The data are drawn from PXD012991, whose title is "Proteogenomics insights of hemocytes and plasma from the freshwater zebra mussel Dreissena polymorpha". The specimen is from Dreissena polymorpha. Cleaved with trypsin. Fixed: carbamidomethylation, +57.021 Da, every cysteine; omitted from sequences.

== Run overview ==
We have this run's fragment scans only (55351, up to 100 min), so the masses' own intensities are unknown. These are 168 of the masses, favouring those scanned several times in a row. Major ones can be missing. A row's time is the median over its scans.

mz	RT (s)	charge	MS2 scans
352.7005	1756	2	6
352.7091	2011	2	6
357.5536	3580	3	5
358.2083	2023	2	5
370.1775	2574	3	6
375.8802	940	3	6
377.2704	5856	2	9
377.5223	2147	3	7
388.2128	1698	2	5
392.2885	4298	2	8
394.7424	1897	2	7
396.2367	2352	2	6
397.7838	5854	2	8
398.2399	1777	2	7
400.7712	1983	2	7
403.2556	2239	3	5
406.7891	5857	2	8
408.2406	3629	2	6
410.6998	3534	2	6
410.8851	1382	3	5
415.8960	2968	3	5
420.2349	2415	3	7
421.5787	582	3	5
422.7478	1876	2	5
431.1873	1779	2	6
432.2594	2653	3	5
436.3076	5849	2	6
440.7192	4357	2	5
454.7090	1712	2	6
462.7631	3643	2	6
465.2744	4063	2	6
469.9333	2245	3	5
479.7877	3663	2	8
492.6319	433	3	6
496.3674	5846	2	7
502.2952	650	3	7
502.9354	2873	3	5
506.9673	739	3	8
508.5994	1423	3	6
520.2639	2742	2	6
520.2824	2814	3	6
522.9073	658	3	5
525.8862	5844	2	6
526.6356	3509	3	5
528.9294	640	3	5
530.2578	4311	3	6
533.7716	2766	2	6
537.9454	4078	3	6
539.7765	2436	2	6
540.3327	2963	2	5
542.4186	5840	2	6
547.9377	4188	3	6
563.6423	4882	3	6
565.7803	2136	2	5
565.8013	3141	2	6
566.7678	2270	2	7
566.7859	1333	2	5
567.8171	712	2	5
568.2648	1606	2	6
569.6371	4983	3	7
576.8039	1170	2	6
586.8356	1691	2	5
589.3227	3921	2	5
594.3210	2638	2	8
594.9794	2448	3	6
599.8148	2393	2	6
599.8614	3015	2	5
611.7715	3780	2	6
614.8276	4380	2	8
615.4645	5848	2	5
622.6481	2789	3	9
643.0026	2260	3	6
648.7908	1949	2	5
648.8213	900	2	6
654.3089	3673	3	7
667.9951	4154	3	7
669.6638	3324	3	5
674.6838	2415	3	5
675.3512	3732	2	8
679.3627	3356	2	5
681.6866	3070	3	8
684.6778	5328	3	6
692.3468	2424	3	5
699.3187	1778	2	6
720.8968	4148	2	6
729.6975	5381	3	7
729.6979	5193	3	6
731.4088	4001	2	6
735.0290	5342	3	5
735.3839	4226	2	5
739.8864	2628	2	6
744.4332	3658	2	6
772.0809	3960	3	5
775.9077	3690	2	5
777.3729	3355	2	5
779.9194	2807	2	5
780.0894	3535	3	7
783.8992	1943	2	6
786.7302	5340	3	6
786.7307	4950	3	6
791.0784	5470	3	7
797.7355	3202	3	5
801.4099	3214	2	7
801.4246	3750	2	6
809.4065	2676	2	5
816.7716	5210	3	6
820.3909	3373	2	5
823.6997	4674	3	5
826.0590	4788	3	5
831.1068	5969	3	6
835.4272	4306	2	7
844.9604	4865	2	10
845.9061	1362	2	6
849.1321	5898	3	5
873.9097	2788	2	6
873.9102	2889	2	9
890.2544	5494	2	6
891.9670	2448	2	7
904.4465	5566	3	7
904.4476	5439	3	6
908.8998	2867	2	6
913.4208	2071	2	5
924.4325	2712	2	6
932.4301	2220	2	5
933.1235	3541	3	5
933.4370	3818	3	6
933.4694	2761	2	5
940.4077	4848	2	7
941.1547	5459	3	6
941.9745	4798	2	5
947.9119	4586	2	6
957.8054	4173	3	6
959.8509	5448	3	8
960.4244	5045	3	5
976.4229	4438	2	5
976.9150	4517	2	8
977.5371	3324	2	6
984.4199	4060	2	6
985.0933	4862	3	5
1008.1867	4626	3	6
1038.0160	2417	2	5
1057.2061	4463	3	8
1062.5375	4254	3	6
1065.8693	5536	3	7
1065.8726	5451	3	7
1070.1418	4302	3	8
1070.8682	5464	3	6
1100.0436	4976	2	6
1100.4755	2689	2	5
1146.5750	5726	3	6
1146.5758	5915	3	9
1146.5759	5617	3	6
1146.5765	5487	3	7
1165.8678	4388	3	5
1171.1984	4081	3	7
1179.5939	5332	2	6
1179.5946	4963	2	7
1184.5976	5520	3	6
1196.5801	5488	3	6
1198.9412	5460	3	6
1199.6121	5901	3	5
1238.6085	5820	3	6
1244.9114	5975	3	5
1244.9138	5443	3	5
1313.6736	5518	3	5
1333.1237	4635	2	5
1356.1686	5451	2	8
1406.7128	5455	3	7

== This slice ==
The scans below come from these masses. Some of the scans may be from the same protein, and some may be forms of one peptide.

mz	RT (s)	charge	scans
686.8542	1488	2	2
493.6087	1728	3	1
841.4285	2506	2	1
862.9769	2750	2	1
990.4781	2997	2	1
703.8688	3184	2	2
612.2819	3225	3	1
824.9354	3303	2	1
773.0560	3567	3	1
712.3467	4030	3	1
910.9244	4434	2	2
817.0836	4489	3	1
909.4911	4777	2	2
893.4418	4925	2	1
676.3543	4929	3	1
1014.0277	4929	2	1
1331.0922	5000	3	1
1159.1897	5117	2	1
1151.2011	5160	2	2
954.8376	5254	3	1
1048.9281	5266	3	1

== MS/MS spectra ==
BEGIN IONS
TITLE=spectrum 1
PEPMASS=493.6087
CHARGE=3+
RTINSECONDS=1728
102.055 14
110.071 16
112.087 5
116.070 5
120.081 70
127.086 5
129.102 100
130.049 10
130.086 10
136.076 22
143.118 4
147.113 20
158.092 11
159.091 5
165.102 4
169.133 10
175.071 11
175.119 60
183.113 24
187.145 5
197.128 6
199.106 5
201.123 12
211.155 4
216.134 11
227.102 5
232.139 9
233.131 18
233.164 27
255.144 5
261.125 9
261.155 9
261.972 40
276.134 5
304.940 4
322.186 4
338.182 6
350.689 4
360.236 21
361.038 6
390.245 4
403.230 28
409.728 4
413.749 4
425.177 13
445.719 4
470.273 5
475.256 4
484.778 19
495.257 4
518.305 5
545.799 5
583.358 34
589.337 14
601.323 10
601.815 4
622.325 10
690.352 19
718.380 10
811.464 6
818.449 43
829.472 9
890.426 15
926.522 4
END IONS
Putative peptide: IFQGSKPVFDGRK (very high)
Peak annotations:
112.087 immonium R-17
120.081 immonium F
129.102 y1-18
130.086 y1-17
147.113 y1
233.164 a2
261.155 b2
322.186 b6-18(2+)
360.236 y3
409.728 y7(2+)
475.256 y4
545.799 y10(2+)
601.323 y11-17(2+)
622.325 y5
818.449 y7

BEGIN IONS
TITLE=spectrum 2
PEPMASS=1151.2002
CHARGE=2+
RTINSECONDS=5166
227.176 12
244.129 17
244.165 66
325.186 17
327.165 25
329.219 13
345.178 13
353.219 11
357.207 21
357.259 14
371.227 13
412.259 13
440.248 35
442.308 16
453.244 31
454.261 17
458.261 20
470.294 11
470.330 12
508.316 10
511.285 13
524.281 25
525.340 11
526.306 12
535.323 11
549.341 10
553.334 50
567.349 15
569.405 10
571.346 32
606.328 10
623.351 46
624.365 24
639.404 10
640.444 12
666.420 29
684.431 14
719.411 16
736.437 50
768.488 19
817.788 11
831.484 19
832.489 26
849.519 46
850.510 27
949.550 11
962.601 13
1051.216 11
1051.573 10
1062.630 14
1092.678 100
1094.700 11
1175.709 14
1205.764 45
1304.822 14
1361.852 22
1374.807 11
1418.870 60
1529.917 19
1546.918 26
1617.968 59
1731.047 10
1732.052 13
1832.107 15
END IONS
Putative peptide: LLSGVTIAQGGVLPNIQAVLLPK (very high)
Peak annotations:
227.176 b2
244.129 int SGV
244.165 y2
325.186 int LPN
345.178 int SGVT
353.219 b4-18
371.227 b4
453.244 int PNIQ
470.294 b5
470.330 y4
524.281 int PNIQA
553.334 b6-18
569.405 y5
571.346 b6
623.351 int PNIQAV
640.444 y6
666.420 b7-18
684.431 b7
768.488 y7
1092.678 y10
1205.764 y11
1304.822 y12
1361.852 y13
1418.870 y14
1529.917 y15-17
1546.918 y15
1617.968 y16
1731.047 y17
1732.052 y17 M+1
1832.107 y18

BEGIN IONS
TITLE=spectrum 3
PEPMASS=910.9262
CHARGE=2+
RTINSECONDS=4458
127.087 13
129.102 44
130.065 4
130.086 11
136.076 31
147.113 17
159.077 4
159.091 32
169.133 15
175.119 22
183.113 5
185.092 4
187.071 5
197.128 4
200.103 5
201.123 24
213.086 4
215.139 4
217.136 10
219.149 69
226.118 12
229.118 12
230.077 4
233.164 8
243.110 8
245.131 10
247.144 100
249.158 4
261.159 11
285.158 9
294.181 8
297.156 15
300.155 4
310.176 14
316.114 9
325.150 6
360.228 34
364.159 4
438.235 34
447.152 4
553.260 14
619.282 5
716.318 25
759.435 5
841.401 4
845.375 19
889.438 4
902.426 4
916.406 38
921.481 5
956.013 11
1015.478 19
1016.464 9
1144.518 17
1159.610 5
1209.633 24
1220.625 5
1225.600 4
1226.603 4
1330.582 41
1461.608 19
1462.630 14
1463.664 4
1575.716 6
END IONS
Putative peptide: VFLMGEEVAEYDGAYK (very high)
Peak annotations:
129.102 y1-18
130.086 y1-17
136.076 immonium Y
147.113 y1
159.077 int GE-28
187.071 int GE
201.123 int EV-28
217.136 int LM-28
219.149 a2
229.118 int EV
233.164 int FL-28
245.131 int LM
247.144 b2
261.159 int FL
300.155 int EVA
310.176 y2
316.114 int GEE
360.228 b3
438.235 y4
447.152 int MGEE
553.260 y5
845.375 y7
916.406 y8
1015.478 y9
1144.518 y10
1330.582 y12

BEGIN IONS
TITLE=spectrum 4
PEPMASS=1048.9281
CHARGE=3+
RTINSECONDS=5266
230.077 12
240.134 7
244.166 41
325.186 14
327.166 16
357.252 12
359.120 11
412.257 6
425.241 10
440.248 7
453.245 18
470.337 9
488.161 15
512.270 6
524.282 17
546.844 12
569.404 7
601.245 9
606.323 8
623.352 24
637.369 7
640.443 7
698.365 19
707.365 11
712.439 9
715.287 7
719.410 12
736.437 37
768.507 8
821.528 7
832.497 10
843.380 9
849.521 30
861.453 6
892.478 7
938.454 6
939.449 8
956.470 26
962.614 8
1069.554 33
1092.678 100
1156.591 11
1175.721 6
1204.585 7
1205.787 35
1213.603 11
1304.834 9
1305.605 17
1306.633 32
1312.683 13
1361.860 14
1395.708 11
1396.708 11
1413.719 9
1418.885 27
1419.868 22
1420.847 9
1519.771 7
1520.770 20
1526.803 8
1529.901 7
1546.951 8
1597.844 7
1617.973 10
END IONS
Putative peptide: NDEELNKLLSGVTIAQGGVLPNIQAVLLPK isolated at M+1 (high)
Peak annotations:
230.077 b2
244.166 y2
325.186 int LPN
357.252 y3
359.120 b3
412.257 int IQAV
453.245 int PNIQ
470.337 y4
488.161 b4
524.282 int PNIQA
546.844 y10(2+)
569.404 y5
601.245 b5
623.352 int PNIQAV
640.443 y6
698.365 b13-18(2+)
707.365 b13(2+)
715.287 b6
768.507 y7
843.380 b7
938.454 b8-18
939.449 b8-17
956.470 b8
1069.554 b9
1092.678 y10
1156.591 b10
1213.603 b11
1304.834 y12
1312.683 b12
1361.860 y13
1395.708 b13-18
1396.708 b13-17
1413.719 b13
1418.885 y14
1526.803 b14
1529.901 y15-17
1546.951 y15
1597.844 b15
1617.973 y16

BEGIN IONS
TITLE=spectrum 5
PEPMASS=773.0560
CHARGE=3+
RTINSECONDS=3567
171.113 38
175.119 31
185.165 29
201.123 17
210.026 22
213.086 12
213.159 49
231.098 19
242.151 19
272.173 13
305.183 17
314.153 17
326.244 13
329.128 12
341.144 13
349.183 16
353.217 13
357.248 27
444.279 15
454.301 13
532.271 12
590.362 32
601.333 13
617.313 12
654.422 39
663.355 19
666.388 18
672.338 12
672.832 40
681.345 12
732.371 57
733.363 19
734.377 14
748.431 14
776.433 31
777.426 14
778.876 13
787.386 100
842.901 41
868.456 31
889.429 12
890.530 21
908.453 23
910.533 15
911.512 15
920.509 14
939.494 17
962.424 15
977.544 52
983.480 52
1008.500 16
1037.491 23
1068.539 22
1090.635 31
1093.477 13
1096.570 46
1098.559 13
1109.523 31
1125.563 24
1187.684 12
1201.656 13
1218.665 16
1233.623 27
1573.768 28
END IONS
Putative peptide: VAMSLLEPDQHIDYDKISSR (very high)
Peak annotations:
171.113 b2
175.119 y1
201.123 int SL
213.086 int PD
341.144 int PDQ
349.183 y3
590.362 y5
617.313 y10(2+)
672.338 y11-18(2+)
672.832 y11-17(2+)
681.345 y11(2+)
778.876 y13-17(2+)
787.386 y13(2+)
842.901 y14-18(2+)
868.456 y7
908.453 y15(2+)
983.480 y8
1008.500 y17(2+)
1096.570 y9
1233.623 y10
1573.768 y13
Likely also present: YRTELLYEGPMDDPCAVGTK, 3+, precursor 772.36. Ions: y3 305.183, y7 732.371, b6 776.433, b7 939.494, y9 962.424, b8 1068.539, b9 1125.563

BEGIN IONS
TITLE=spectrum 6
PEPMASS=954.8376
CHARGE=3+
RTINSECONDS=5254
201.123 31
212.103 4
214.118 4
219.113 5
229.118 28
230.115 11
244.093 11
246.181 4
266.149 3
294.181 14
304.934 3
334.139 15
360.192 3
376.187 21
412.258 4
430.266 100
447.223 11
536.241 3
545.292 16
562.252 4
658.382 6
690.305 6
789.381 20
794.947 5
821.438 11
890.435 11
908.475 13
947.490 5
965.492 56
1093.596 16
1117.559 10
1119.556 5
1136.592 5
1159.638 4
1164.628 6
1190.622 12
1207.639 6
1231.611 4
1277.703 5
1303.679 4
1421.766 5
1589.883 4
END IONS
Putative peptide: DIFADQVTQVNPLTLAK[Carbamyl]GSYLDPSVK (high)
Peak annotations:
201.123 a2
212.103 int NP
214.118 int VN
219.113 int FA
229.118 b2
230.115 int TQ
244.093 int DQ
246.181 y2
334.139 int FAD
376.187 b3
412.258 y4-18
430.266 y4
447.223 b4
545.292 y5
562.252 b5
658.382 y6
690.305 b6
789.381 b7
821.438 y7
890.435 b8
908.475 y8
947.490 y9-18
965.492 y9
1117.559 b10
1119.556 y10-17
1136.592 y10
1190.622 y11-17
1207.639 y11
1231.611 b11
1303.679 y12-17
1421.766 y13

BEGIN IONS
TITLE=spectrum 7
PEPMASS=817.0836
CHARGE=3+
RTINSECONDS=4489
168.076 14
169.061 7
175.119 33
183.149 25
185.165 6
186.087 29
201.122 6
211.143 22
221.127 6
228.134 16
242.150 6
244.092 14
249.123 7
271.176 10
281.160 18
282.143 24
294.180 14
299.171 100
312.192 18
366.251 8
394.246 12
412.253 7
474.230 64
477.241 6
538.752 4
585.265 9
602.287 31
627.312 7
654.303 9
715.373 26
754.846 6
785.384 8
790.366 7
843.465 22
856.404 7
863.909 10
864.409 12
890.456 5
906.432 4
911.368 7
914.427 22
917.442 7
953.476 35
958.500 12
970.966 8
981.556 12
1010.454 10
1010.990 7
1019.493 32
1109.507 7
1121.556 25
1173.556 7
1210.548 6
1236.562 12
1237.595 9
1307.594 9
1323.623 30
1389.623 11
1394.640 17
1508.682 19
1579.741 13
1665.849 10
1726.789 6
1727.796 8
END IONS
Putative peptide: QGLLPLTFANASDYDKIQPSDR (very high)
Peak annotations:
168.076 b2-18
169.061 b2-17
175.119 y1
183.149 int LP-28
186.087 b2
211.143 int LP
221.127 int TF-28
242.150 int IQ
249.123 int TF
271.176 a3
281.160 b3-18
282.143 b3-17
294.180 int PLT-18
299.171 b3
312.192 int PLT
394.246 b4-18
412.253 b4
474.230 y4
585.265 y5-17
602.287 y5
715.373 y6
754.846 y13(2+)
790.366 y14(2+)
843.465 y7
863.909 y15(2+)
864.409 y15(2+) M+1
914.427 y16(2+)
958.500 y8
970.966 y17(2+)
1010.990 y18-17(2+)
1019.493 y18(2+)
1121.556 y9
1236.562 y10
1323.623 y11
1394.640 y12
1508.682 y13
1579.741 y14
1726.789 y15
1727.796 y15 M+1

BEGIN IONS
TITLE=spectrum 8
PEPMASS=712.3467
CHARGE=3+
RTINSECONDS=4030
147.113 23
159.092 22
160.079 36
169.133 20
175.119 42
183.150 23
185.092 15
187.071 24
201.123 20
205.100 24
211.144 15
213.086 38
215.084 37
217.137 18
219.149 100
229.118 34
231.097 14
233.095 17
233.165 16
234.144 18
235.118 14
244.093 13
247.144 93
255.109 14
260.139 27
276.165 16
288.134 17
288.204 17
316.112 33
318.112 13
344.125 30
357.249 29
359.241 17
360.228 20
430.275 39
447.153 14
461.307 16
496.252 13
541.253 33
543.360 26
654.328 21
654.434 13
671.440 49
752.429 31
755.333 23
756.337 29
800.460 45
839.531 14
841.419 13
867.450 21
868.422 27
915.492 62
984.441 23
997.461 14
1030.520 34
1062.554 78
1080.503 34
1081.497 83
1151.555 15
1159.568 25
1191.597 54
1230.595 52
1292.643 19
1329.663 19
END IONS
Against scan 3, the neutral mass is about 314.18 Da heavier. The peaks in common include that scan's b2, b3 and y1. Shifted by that mass: scan 3's y4 to 752.429 (y7 here), y5 to 867.450 (y8 here), y7 to 1159.568 (y10 here), y8 to 1230.595 (y11 here), y9 to 1329.663 (y12 here).
Putative peptide: VFLMGEEVAEYDGAYKVSK (high)
Peak annotations:
147.113 y1
219.149 a2
234.144 y2
244.093 int DGA
247.144 b2
316.112 int GEE
318.112 int MGE
360.228 b3
447.153 int MGEE
461.307 y4
752.429 y7
867.450 y8
1030.520 y9
1159.568 y10
1230.595 y11
1329.663 y12

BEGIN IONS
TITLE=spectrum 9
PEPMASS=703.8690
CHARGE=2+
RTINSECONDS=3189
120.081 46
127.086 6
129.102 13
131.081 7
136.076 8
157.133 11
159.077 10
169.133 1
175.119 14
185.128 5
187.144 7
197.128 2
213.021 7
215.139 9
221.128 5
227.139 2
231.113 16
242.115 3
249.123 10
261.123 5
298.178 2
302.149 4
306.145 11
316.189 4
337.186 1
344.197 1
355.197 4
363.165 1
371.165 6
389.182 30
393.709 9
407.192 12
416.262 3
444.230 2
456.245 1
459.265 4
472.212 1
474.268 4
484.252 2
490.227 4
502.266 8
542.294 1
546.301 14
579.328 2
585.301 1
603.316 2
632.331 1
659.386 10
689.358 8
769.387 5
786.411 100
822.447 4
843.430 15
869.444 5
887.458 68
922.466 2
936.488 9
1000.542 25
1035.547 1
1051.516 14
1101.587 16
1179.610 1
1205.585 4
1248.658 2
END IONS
Putative peptide: SAFTITPGSEQIR (very high)
Peak annotations:
120.081 immonium F
131.081 a2
159.077 b2
175.119 y1
187.144 int TI-28
197.128 int TI-18
215.139 int TI
221.128 int FT-28
231.113 int FT-18
242.115 int PGS
249.123 int FT
298.178 int TIT-18
306.145 b3
316.189 int TIT
389.182 b4-18
393.709 y7(2+)
407.192 b4
416.262 y3
444.230 y8(2+)
502.266 b5-18
542.294 y10-18(2+)
603.316 b6-18
632.331 y5
689.358 y6
769.387 y7-17
786.411 y7
869.444 y8-18
887.458 y8
1000.542 y9
1101.587 y10
1248.658 y11
Likely also present: NQQLEVDYAIGR, 2+, precursor 703.36. Ions: b3 371.165, b4 484.252, y5 579.328, y8 922.466, y9 1035.547

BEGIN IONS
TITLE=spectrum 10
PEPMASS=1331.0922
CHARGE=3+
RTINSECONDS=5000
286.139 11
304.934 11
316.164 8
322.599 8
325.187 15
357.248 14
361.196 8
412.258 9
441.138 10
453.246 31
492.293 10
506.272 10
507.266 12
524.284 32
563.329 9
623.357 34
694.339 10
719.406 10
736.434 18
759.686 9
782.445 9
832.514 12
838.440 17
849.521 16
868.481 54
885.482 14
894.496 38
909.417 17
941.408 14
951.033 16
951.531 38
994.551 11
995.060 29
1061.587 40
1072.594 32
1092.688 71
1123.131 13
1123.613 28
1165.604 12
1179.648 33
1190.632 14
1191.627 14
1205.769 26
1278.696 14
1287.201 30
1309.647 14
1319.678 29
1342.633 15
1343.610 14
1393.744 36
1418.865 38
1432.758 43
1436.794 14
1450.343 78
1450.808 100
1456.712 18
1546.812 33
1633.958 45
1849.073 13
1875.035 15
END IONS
Putative peptide: HLQLAIRNDEELNKLLSGVTISQGGVLPNIQAVLLPK (very high)
Peak annotations:
325.187 int LPN
357.248 y3
361.196 b3-18
412.258 int IQAV
453.246 int PNIQ
492.293 b4
524.284 int PNIQA
563.329 b5
832.514 b7
885.482 b15-18(2+)
894.496 b15(2+)
951.033 b16(2+)
994.551 b17(2+)
1061.587 b9
1072.594 b19(2+)
1092.688 y10
1123.131 b20(2+)
1179.648 b21(2+)
1190.632 b10
1191.627 b10 M+1
1205.769 y11
1278.696 b23-17(2+)
1287.201 b23(2+)
1319.678 b11
1393.744 b26(2+)
1418.865 y14
1432.758 b12
1546.812 b13
1633.958 y16

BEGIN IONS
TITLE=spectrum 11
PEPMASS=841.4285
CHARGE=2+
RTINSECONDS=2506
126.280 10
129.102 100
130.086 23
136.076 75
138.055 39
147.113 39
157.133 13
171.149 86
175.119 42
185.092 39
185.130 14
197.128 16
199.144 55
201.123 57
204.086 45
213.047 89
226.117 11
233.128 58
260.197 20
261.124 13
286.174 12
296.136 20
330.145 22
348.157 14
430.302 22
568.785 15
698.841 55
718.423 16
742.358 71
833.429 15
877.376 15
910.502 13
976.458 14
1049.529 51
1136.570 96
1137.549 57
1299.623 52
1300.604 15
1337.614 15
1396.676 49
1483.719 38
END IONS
Putative peptide: VVSPYSSEDCKGLLK (very high)
Peak annotations:
129.102 y1-18
130.086 y1-17
136.076 immonium Y
147.113 y1
171.149 a2
185.092 int SP
199.144 b2
233.128 int PY-28
260.197 y2
261.124 int PY
286.174 b3
330.145 int SPY-18
348.157 int SPY
430.302 y4
568.785 y10(2+)
698.841 y12(2+)
718.423 y6
742.358 y13(2+)
1049.529 y9
1136.570 y10
1299.623 y11
1396.676 y12
1483.719 y13

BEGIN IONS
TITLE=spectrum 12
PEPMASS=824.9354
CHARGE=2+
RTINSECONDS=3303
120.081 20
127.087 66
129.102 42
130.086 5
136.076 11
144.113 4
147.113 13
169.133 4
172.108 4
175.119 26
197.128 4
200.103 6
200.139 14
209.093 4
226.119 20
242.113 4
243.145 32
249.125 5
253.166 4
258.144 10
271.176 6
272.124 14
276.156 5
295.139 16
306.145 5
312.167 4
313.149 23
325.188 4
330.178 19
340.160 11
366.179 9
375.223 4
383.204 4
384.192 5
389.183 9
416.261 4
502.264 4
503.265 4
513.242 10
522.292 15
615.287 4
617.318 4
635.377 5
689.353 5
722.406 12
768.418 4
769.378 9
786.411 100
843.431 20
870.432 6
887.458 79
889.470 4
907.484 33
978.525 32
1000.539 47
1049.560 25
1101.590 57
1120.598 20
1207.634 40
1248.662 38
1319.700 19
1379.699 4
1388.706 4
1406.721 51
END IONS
Compared with scan 9, the neutral mass is about 242.13 Da heavier. Shared peaks include that scan's y1, y3, y6, y7, y8, y9, y10 and y11.
Putative peptide: AK[Carbamyl]SAFTITPGSEQIR (high)
Peak annotations:
120.081 immonium F
175.119 y1
226.119 b2-17
242.113 int PGS
243.145 b2
249.125 int FT
271.176 y2-17
306.145 int SAF
312.167 b3-18
313.149 b3-17
330.178 b3
383.204 b4-18
384.192 b4-17
416.261 y3
617.318 b12(2+)
689.353 y6
769.378 y7-17
786.411 y7
870.432 y8-17
887.458 y8
1000.539 y9
1101.590 y10
1248.662 y11
1319.700 y12
1388.706 y13-18
1406.721 y13

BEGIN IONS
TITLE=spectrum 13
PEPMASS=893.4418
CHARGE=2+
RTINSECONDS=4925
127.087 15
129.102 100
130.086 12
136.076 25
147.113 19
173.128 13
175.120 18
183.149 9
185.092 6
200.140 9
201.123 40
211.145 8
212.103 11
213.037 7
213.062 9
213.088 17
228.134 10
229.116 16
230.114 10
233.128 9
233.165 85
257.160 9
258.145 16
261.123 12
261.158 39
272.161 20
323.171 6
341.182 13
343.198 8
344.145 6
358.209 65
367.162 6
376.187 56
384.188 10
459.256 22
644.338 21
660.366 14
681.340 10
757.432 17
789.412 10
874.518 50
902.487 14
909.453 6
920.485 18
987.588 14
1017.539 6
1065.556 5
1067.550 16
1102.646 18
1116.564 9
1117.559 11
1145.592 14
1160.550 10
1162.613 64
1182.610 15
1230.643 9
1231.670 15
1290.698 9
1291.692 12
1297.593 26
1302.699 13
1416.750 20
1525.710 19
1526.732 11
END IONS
Putative peptide: FLDLDDFYLNATPNK (very high)
Peak annotations:
129.102 y1-18
130.086 y1-17
136.076 immonium Y
147.113 y1
233.165 a2
261.158 b2
341.182 y3-17
344.145 int DLD
358.209 y3
376.187 b3
384.188 int NATP
459.256 y4
644.338 y6
920.485 y8
1067.550 y9
1297.593 y11
1525.710 b13

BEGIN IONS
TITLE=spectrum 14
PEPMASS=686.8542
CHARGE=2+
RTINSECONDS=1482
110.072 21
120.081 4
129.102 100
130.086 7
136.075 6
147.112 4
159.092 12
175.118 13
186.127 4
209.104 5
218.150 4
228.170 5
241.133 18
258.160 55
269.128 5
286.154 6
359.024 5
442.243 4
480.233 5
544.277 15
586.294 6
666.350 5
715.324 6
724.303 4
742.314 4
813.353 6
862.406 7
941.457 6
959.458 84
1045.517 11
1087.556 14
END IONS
Putative peptide: WVKPFEGSSHAK (very high)
Peak annotations:
110.072 immonium H
120.081 immonium F
129.102 y1-18
130.086 y1-17
147.112 y1
159.092 immonium W
209.104 int HA
218.150 y2
228.170 int VK
258.160 a2
286.154 b2
442.243 y4
480.233 y9(2+)
544.277 y10(2+)
586.294 y6
862.406 y8
941.457 y9-18
959.458 y9
1087.556 y10

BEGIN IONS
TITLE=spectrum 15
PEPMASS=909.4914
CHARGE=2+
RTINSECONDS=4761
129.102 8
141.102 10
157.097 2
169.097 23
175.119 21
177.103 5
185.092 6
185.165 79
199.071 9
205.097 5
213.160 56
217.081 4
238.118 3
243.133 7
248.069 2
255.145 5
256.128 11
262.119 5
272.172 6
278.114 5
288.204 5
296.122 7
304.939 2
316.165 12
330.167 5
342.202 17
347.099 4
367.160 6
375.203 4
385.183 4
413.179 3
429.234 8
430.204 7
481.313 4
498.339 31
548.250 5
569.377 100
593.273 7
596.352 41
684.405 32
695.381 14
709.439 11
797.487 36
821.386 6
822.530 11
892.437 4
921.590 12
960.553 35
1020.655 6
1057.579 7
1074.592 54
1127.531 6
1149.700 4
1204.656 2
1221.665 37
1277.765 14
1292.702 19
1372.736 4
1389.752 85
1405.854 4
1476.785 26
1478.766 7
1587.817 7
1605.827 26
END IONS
Putative peptide: VIESPAFNYLDAPIIR (very high)
Peak annotations:
141.102 int PA-28
157.097 int SP-28
169.097 int PA
175.119 y1
185.092 int SP
185.165 a2
199.071 int ES-18
213.160 b2
217.081 int ES
238.118 int SPA-18
243.133 int IE
256.128 int SPA
262.119 int FN
278.114 int NY
288.204 y2
316.165 int PAF
330.167 int IES
342.202 b3
429.234 b4
481.313 y4-17
498.339 y4
569.377 y5
593.273 int PAFNY
684.405 y6
695.381 y12(2+)
797.487 y7
960.553 y8
1074.592 y9
1221.665 y10
1292.702 y11
1372.736 y12-17
1389.752 y12
1476.785 y13
1587.817 y14-18
1605.827 y14

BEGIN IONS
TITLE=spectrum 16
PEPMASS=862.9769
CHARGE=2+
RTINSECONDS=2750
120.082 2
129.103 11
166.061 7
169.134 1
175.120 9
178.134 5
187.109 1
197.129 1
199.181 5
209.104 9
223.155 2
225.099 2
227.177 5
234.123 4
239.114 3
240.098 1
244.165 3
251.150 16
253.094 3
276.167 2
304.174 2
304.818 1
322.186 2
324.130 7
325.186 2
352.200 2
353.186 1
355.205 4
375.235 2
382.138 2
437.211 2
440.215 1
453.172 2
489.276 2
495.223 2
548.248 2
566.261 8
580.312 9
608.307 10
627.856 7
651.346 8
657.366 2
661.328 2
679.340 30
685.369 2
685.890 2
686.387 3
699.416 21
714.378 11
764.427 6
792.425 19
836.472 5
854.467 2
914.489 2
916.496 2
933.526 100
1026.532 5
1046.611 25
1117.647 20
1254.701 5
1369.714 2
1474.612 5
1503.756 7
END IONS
Putative peptide: LLEDHALPHPINVTR (very high)
Peak annotations:
175.120 y1
199.181 a2
209.104 int HA
225.099 int DH-28
227.177 b2
253.094 int DH
276.167 y2
322.186 int HAL
324.130 int DHA
325.186 int PIN
375.235 y3
382.138 int EDH
437.211 int DHAL
453.172 int EDHA
489.276 y4
495.223 int LEDH
580.312 a5
608.307 b5
627.856 y11(2+)
651.346 a6
661.328 b6-18
679.340 b6
685.369 y12(2+)
699.416 y6
764.427 a7
792.425 b7
836.472 y7
854.467 prec-17(2+)
916.496 y8-17
933.526 y8
1026.532 b9
1046.611 y9
1117.647 y10
1254.701 y11

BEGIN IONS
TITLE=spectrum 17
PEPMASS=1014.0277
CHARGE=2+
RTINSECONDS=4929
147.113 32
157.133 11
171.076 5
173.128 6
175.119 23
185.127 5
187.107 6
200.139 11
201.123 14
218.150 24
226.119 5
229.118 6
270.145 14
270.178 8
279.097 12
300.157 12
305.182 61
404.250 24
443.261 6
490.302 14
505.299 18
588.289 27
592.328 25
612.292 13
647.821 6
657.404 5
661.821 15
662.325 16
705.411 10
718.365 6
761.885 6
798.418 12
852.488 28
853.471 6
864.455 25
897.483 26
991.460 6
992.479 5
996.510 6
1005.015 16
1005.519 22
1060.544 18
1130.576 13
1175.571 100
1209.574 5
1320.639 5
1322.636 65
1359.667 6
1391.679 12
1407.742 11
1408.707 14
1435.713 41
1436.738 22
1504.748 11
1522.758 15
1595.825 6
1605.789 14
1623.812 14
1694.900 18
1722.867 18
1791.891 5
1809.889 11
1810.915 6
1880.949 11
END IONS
Putative peptide: AIDVNREVYDFLSTVSAK (very high)
Peak annotations:
147.113 y1
157.133 a2
185.127 b2
187.107 int VS
200.139 y2-18
201.123 y2-17
218.150 y2
229.118 int ID
279.097 int YD
300.157 b3
305.182 y3
404.250 y4
505.299 y5
588.289 b10(2+)
592.328 y6
661.821 b11(2+)
662.325 b11(2+) M+1
705.411 y7
718.365 b12(2+)
761.885 b13(2+)
798.418 b7
852.488 y8
864.455 y15(2+)
897.483 b8
1005.015 prec-18(2+)
1005.519 prec-17(2+)
1060.544 b9
1130.576 y10
1175.571 b10
1322.636 b11
1435.713 b12
1504.748 b13-18
1522.758 b13
1605.789 b14-18
1623.812 b14
1722.867 b15
1791.891 b16-18
1809.889 b16
1880.949 b17

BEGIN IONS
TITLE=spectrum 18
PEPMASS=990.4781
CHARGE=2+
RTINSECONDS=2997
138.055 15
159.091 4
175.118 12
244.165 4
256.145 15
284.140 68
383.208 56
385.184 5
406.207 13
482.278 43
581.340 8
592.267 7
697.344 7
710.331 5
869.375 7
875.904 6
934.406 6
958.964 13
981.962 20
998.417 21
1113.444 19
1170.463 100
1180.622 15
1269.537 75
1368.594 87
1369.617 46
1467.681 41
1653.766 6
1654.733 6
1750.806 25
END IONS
Putative peptide: KTPWVVVGDENYGEGSSR (very high)
Peak annotations:
159.091 immonium W
175.118 y1
256.145 int PW-28
284.140 int PW
383.208 int PWV
385.184 int TPW
406.207 y4
482.278 int PWVV
581.340 int PWVVV
592.267 y6
869.375 y8
875.904 y16(2+)
981.962 prec-17(2+)
998.417 y9
1113.444 y10
1170.463 y11
1269.537 y12
1368.594 y13
1467.681 y14
1653.766 y15
1750.806 y16

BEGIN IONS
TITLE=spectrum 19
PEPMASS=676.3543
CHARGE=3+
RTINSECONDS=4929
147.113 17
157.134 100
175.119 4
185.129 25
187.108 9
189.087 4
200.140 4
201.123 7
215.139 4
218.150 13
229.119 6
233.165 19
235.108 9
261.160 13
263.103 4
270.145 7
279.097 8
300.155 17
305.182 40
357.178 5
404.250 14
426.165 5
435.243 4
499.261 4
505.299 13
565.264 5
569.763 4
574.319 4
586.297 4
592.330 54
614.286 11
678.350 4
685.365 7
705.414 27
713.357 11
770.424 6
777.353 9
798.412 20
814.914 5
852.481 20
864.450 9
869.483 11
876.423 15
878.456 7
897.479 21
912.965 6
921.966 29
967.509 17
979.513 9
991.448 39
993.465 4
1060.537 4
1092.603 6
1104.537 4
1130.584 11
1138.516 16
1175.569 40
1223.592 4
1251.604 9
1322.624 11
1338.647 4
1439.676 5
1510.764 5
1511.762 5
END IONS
The same neutral mass as scan 17, in a different charge state and at about the same time. Shared peaks include scan 17's y3, y4, y5, y6, y7, y8, y10 and y15(2+).
Putative peptide: AIDVNREVYDFLSTVSAK (very high)
Peak annotations:
147.113 y1
157.134 a2
185.129 b2
187.108 int VS
189.087 int ST
200.140 y2-18
201.123 y2-17
218.150 y2
229.119 int ID
233.165 int FL-28
235.108 int DF-28
261.160 int FL
263.103 int DF
279.097 int YD
300.155 b3
305.182 y3
404.250 y4
426.165 int YDF
499.261 int VNRE
505.299 y5
574.319 y6-18
592.330 y6
705.414 y7
798.412 b7
814.914 y14(2+)
852.481 y8
864.450 y15(2+)
869.483 a8
897.479 b8
912.965 y16-18(2+)
921.966 y16(2+)
967.509 y9
1060.537 b9
1130.584 y10
1175.569 b10
1322.624 b11

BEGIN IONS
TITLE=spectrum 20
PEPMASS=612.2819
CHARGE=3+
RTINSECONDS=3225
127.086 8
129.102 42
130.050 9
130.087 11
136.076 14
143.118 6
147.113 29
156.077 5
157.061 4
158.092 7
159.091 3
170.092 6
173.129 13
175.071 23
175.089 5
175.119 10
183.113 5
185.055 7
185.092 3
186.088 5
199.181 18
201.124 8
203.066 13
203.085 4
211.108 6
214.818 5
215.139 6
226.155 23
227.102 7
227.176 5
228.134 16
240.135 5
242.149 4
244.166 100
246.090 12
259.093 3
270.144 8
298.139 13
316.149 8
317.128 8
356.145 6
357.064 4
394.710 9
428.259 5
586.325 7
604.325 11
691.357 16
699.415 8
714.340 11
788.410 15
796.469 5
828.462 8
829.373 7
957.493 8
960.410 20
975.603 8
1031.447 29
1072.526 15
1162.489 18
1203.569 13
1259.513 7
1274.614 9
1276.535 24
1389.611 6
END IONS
Putative peptide: DSLNMAMDEEIARDPK (very high)
Peak annotations:
129.102 y1-18
130.087 y1-17
147.113 y1
175.071 a2
185.055 b2-18
203.066 b2
226.155 y2-18
244.166 y2
298.139 b3-18
316.149 b3
317.128 int NMA
586.325 y5
699.415 y6
828.462 y7
957.493 y8
1072.526 y9
1203.569 y10
1274.614 y11

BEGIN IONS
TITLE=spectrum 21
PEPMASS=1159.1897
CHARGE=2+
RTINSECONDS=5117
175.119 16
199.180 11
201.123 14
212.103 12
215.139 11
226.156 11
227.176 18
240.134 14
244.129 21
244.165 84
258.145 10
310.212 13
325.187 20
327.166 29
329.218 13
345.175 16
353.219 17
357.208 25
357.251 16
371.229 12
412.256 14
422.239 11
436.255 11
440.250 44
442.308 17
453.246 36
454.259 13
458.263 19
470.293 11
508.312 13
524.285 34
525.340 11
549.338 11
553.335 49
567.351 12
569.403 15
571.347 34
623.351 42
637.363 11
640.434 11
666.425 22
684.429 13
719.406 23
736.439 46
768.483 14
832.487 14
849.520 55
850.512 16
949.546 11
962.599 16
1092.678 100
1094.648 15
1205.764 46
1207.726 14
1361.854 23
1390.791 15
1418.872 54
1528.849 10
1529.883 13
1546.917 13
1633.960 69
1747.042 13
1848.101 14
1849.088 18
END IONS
Against scan 10, the neutral mass is about 1673.89 Da lighter. Recurring here: scan 10's y3, y10, y11, y14 and y16.
Putative peptide: LLSGVTISQGGVLPNIQAVLLPK (high)
Peak annotations:
199.180 a2
201.123 int LS
212.103 int PN
215.139 int TI
226.156 y2-18
227.176 b2
240.134 int LSG-18
244.129 int SGV
244.165 y2
258.145 int LSG
310.212 int VLP
325.187 int LPN
345.175 int SGVT
353.219 b4-18
357.251 y3
371.229 b4
412.256 int IQAV
453.246 int PNIQ
470.293 b5
524.285 int PNIQA
553.335 b6-18
569.403 y5
571.347 b6
623.351 int PNIQAV
640.434 y6
666.425 b7-18
684.429 b7
1092.678 y10
1205.764 y11
1361.854 y13
1418.872 y14
1546.917 y15
1633.960 y16
1747.042 y17
1848.101 y18

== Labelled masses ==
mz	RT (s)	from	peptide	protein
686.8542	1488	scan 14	WVKPFEGSSHAK	Small ribosomal subunit protein uS12 (A0A9D4GJB3)
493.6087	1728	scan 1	IFQGSKPVFDGRK	Protein argonaute-1 (A0A9D4DGU5)
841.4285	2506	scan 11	VVSPYSSEDCKGLLK	Pyruvate dehydrogenase E1 component subunit beta (A0A9D4MHE8)
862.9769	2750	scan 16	LLEDHALPHPINVTR	Pyruvate dehydrogenase E1 component subunit beta (A0A9D4MHE8)
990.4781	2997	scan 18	KTPWVVVGDENYGEGSSR	Aconitate hydratase, mitochondrial (A0A9D4RML8)
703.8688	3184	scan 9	SAFTITPGSEQIR	Aconitate hydratase, mitochondrial (A0A9D4RML8)
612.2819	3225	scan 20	DSLNMAMDEEIARDPK	Pyruvate dehydrogenase E1 component subunit beta (A0A9D4MHE8)
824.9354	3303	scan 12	AK[Carbamyl]SAFTITPGSEQIR	Aconitate hydratase, mitochondrial (A0A9D4RML8)
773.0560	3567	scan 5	VAMSLLEPDQHIDYDKISSR	Aconitate hydratase, mitochondrial (A0A9D4RML8)
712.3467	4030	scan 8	VFLMGEEVAEYDGAYKVSK	Pyruvate dehydrogenase E1 component subunit beta (A0A9D4MHE8)
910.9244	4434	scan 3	VFLMGEEVAEYDGAYK	Pyruvate dehydrogenase E1 component subunit beta (A0A9D4MHE8)
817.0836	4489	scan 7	QGLLPLTFANASDYDKIQPSDR	Aconitate hydratase, mitochondrial (A0A9D4RML8)
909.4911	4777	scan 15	VIESPAFNYLDAPIIR	Pyruvate dehydrogenase E1 component subunit beta (A0A9D4MHE8)
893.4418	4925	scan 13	FLDLDDFYLNATPNK	Deoxynucleoside kinase domain-containing protein (A0A9D4CB94)
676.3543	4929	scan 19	AIDVNREVYDFLSTVSAK	Aconitate hydratase, mitochondrial (A0A9D4RML8)
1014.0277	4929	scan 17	AIDVNREVYDFLSTVSAK	Aconitate hydratase, mitochondrial (A0A9D4RML8)
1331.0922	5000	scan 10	HLQLAIRNDEELNKLLSGVTISQGGVLPNIQAVLLPK	a variant or close relative of Histone H2A (A0A9D4NJW2)
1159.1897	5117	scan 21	LLSGVTISQGGVLPNIQAVLLPK	a variant or close relative of Histone H2A (A0A9D4NJW2)
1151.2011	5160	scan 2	LLSGVTIAQGGVLPNIQAVLLPK	Histone H2A (A0A9D4NJW2)
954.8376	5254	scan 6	DIFADQVTQVNPLTLAK[Carbamyl]GSYLDPSVK	Deoxynucleoside kinase domain-containing protein (A0A9D4CB94)
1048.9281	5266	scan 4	NDEELNKLLSGVTIAQGGVLPNIQAVLLPK isolated at M+1	Histone H2A (A0A9D4NJW2)

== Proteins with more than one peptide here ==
- Scans 2, 4, 10 and 21: 4 peptides of Histone H2A (DPMN_003382, A0A9D4NJW2) or of its close relatives.
- Scans 3, 8, 11, 15, 16 and 20: 6 peptides of Pyruvate dehydrogenase E1 component subunit beta (DPMN_000470, A0A9D4MHE8). These scans cover residues 37-71, 174-188, 309-324 and 337-351 of its 360 residues.
- Scans 5, 7, 9, 12, 17, 18 and 19: 6 peptides of Aconitate hydratase, mitochondrial (DPMN_035060, A0A9D4RML8). These scans cover residues 59-78, 170-187, 437-451, 681-698 and 729-750 of its 808 residues.
- Scans 6 and 13: 2 peptides of Deoxynucleoside kinase domain-containing protein (DPMN_063211, A0A9D4CB94). These scans cover residues 130-144 and 372-397 of its 397 residues.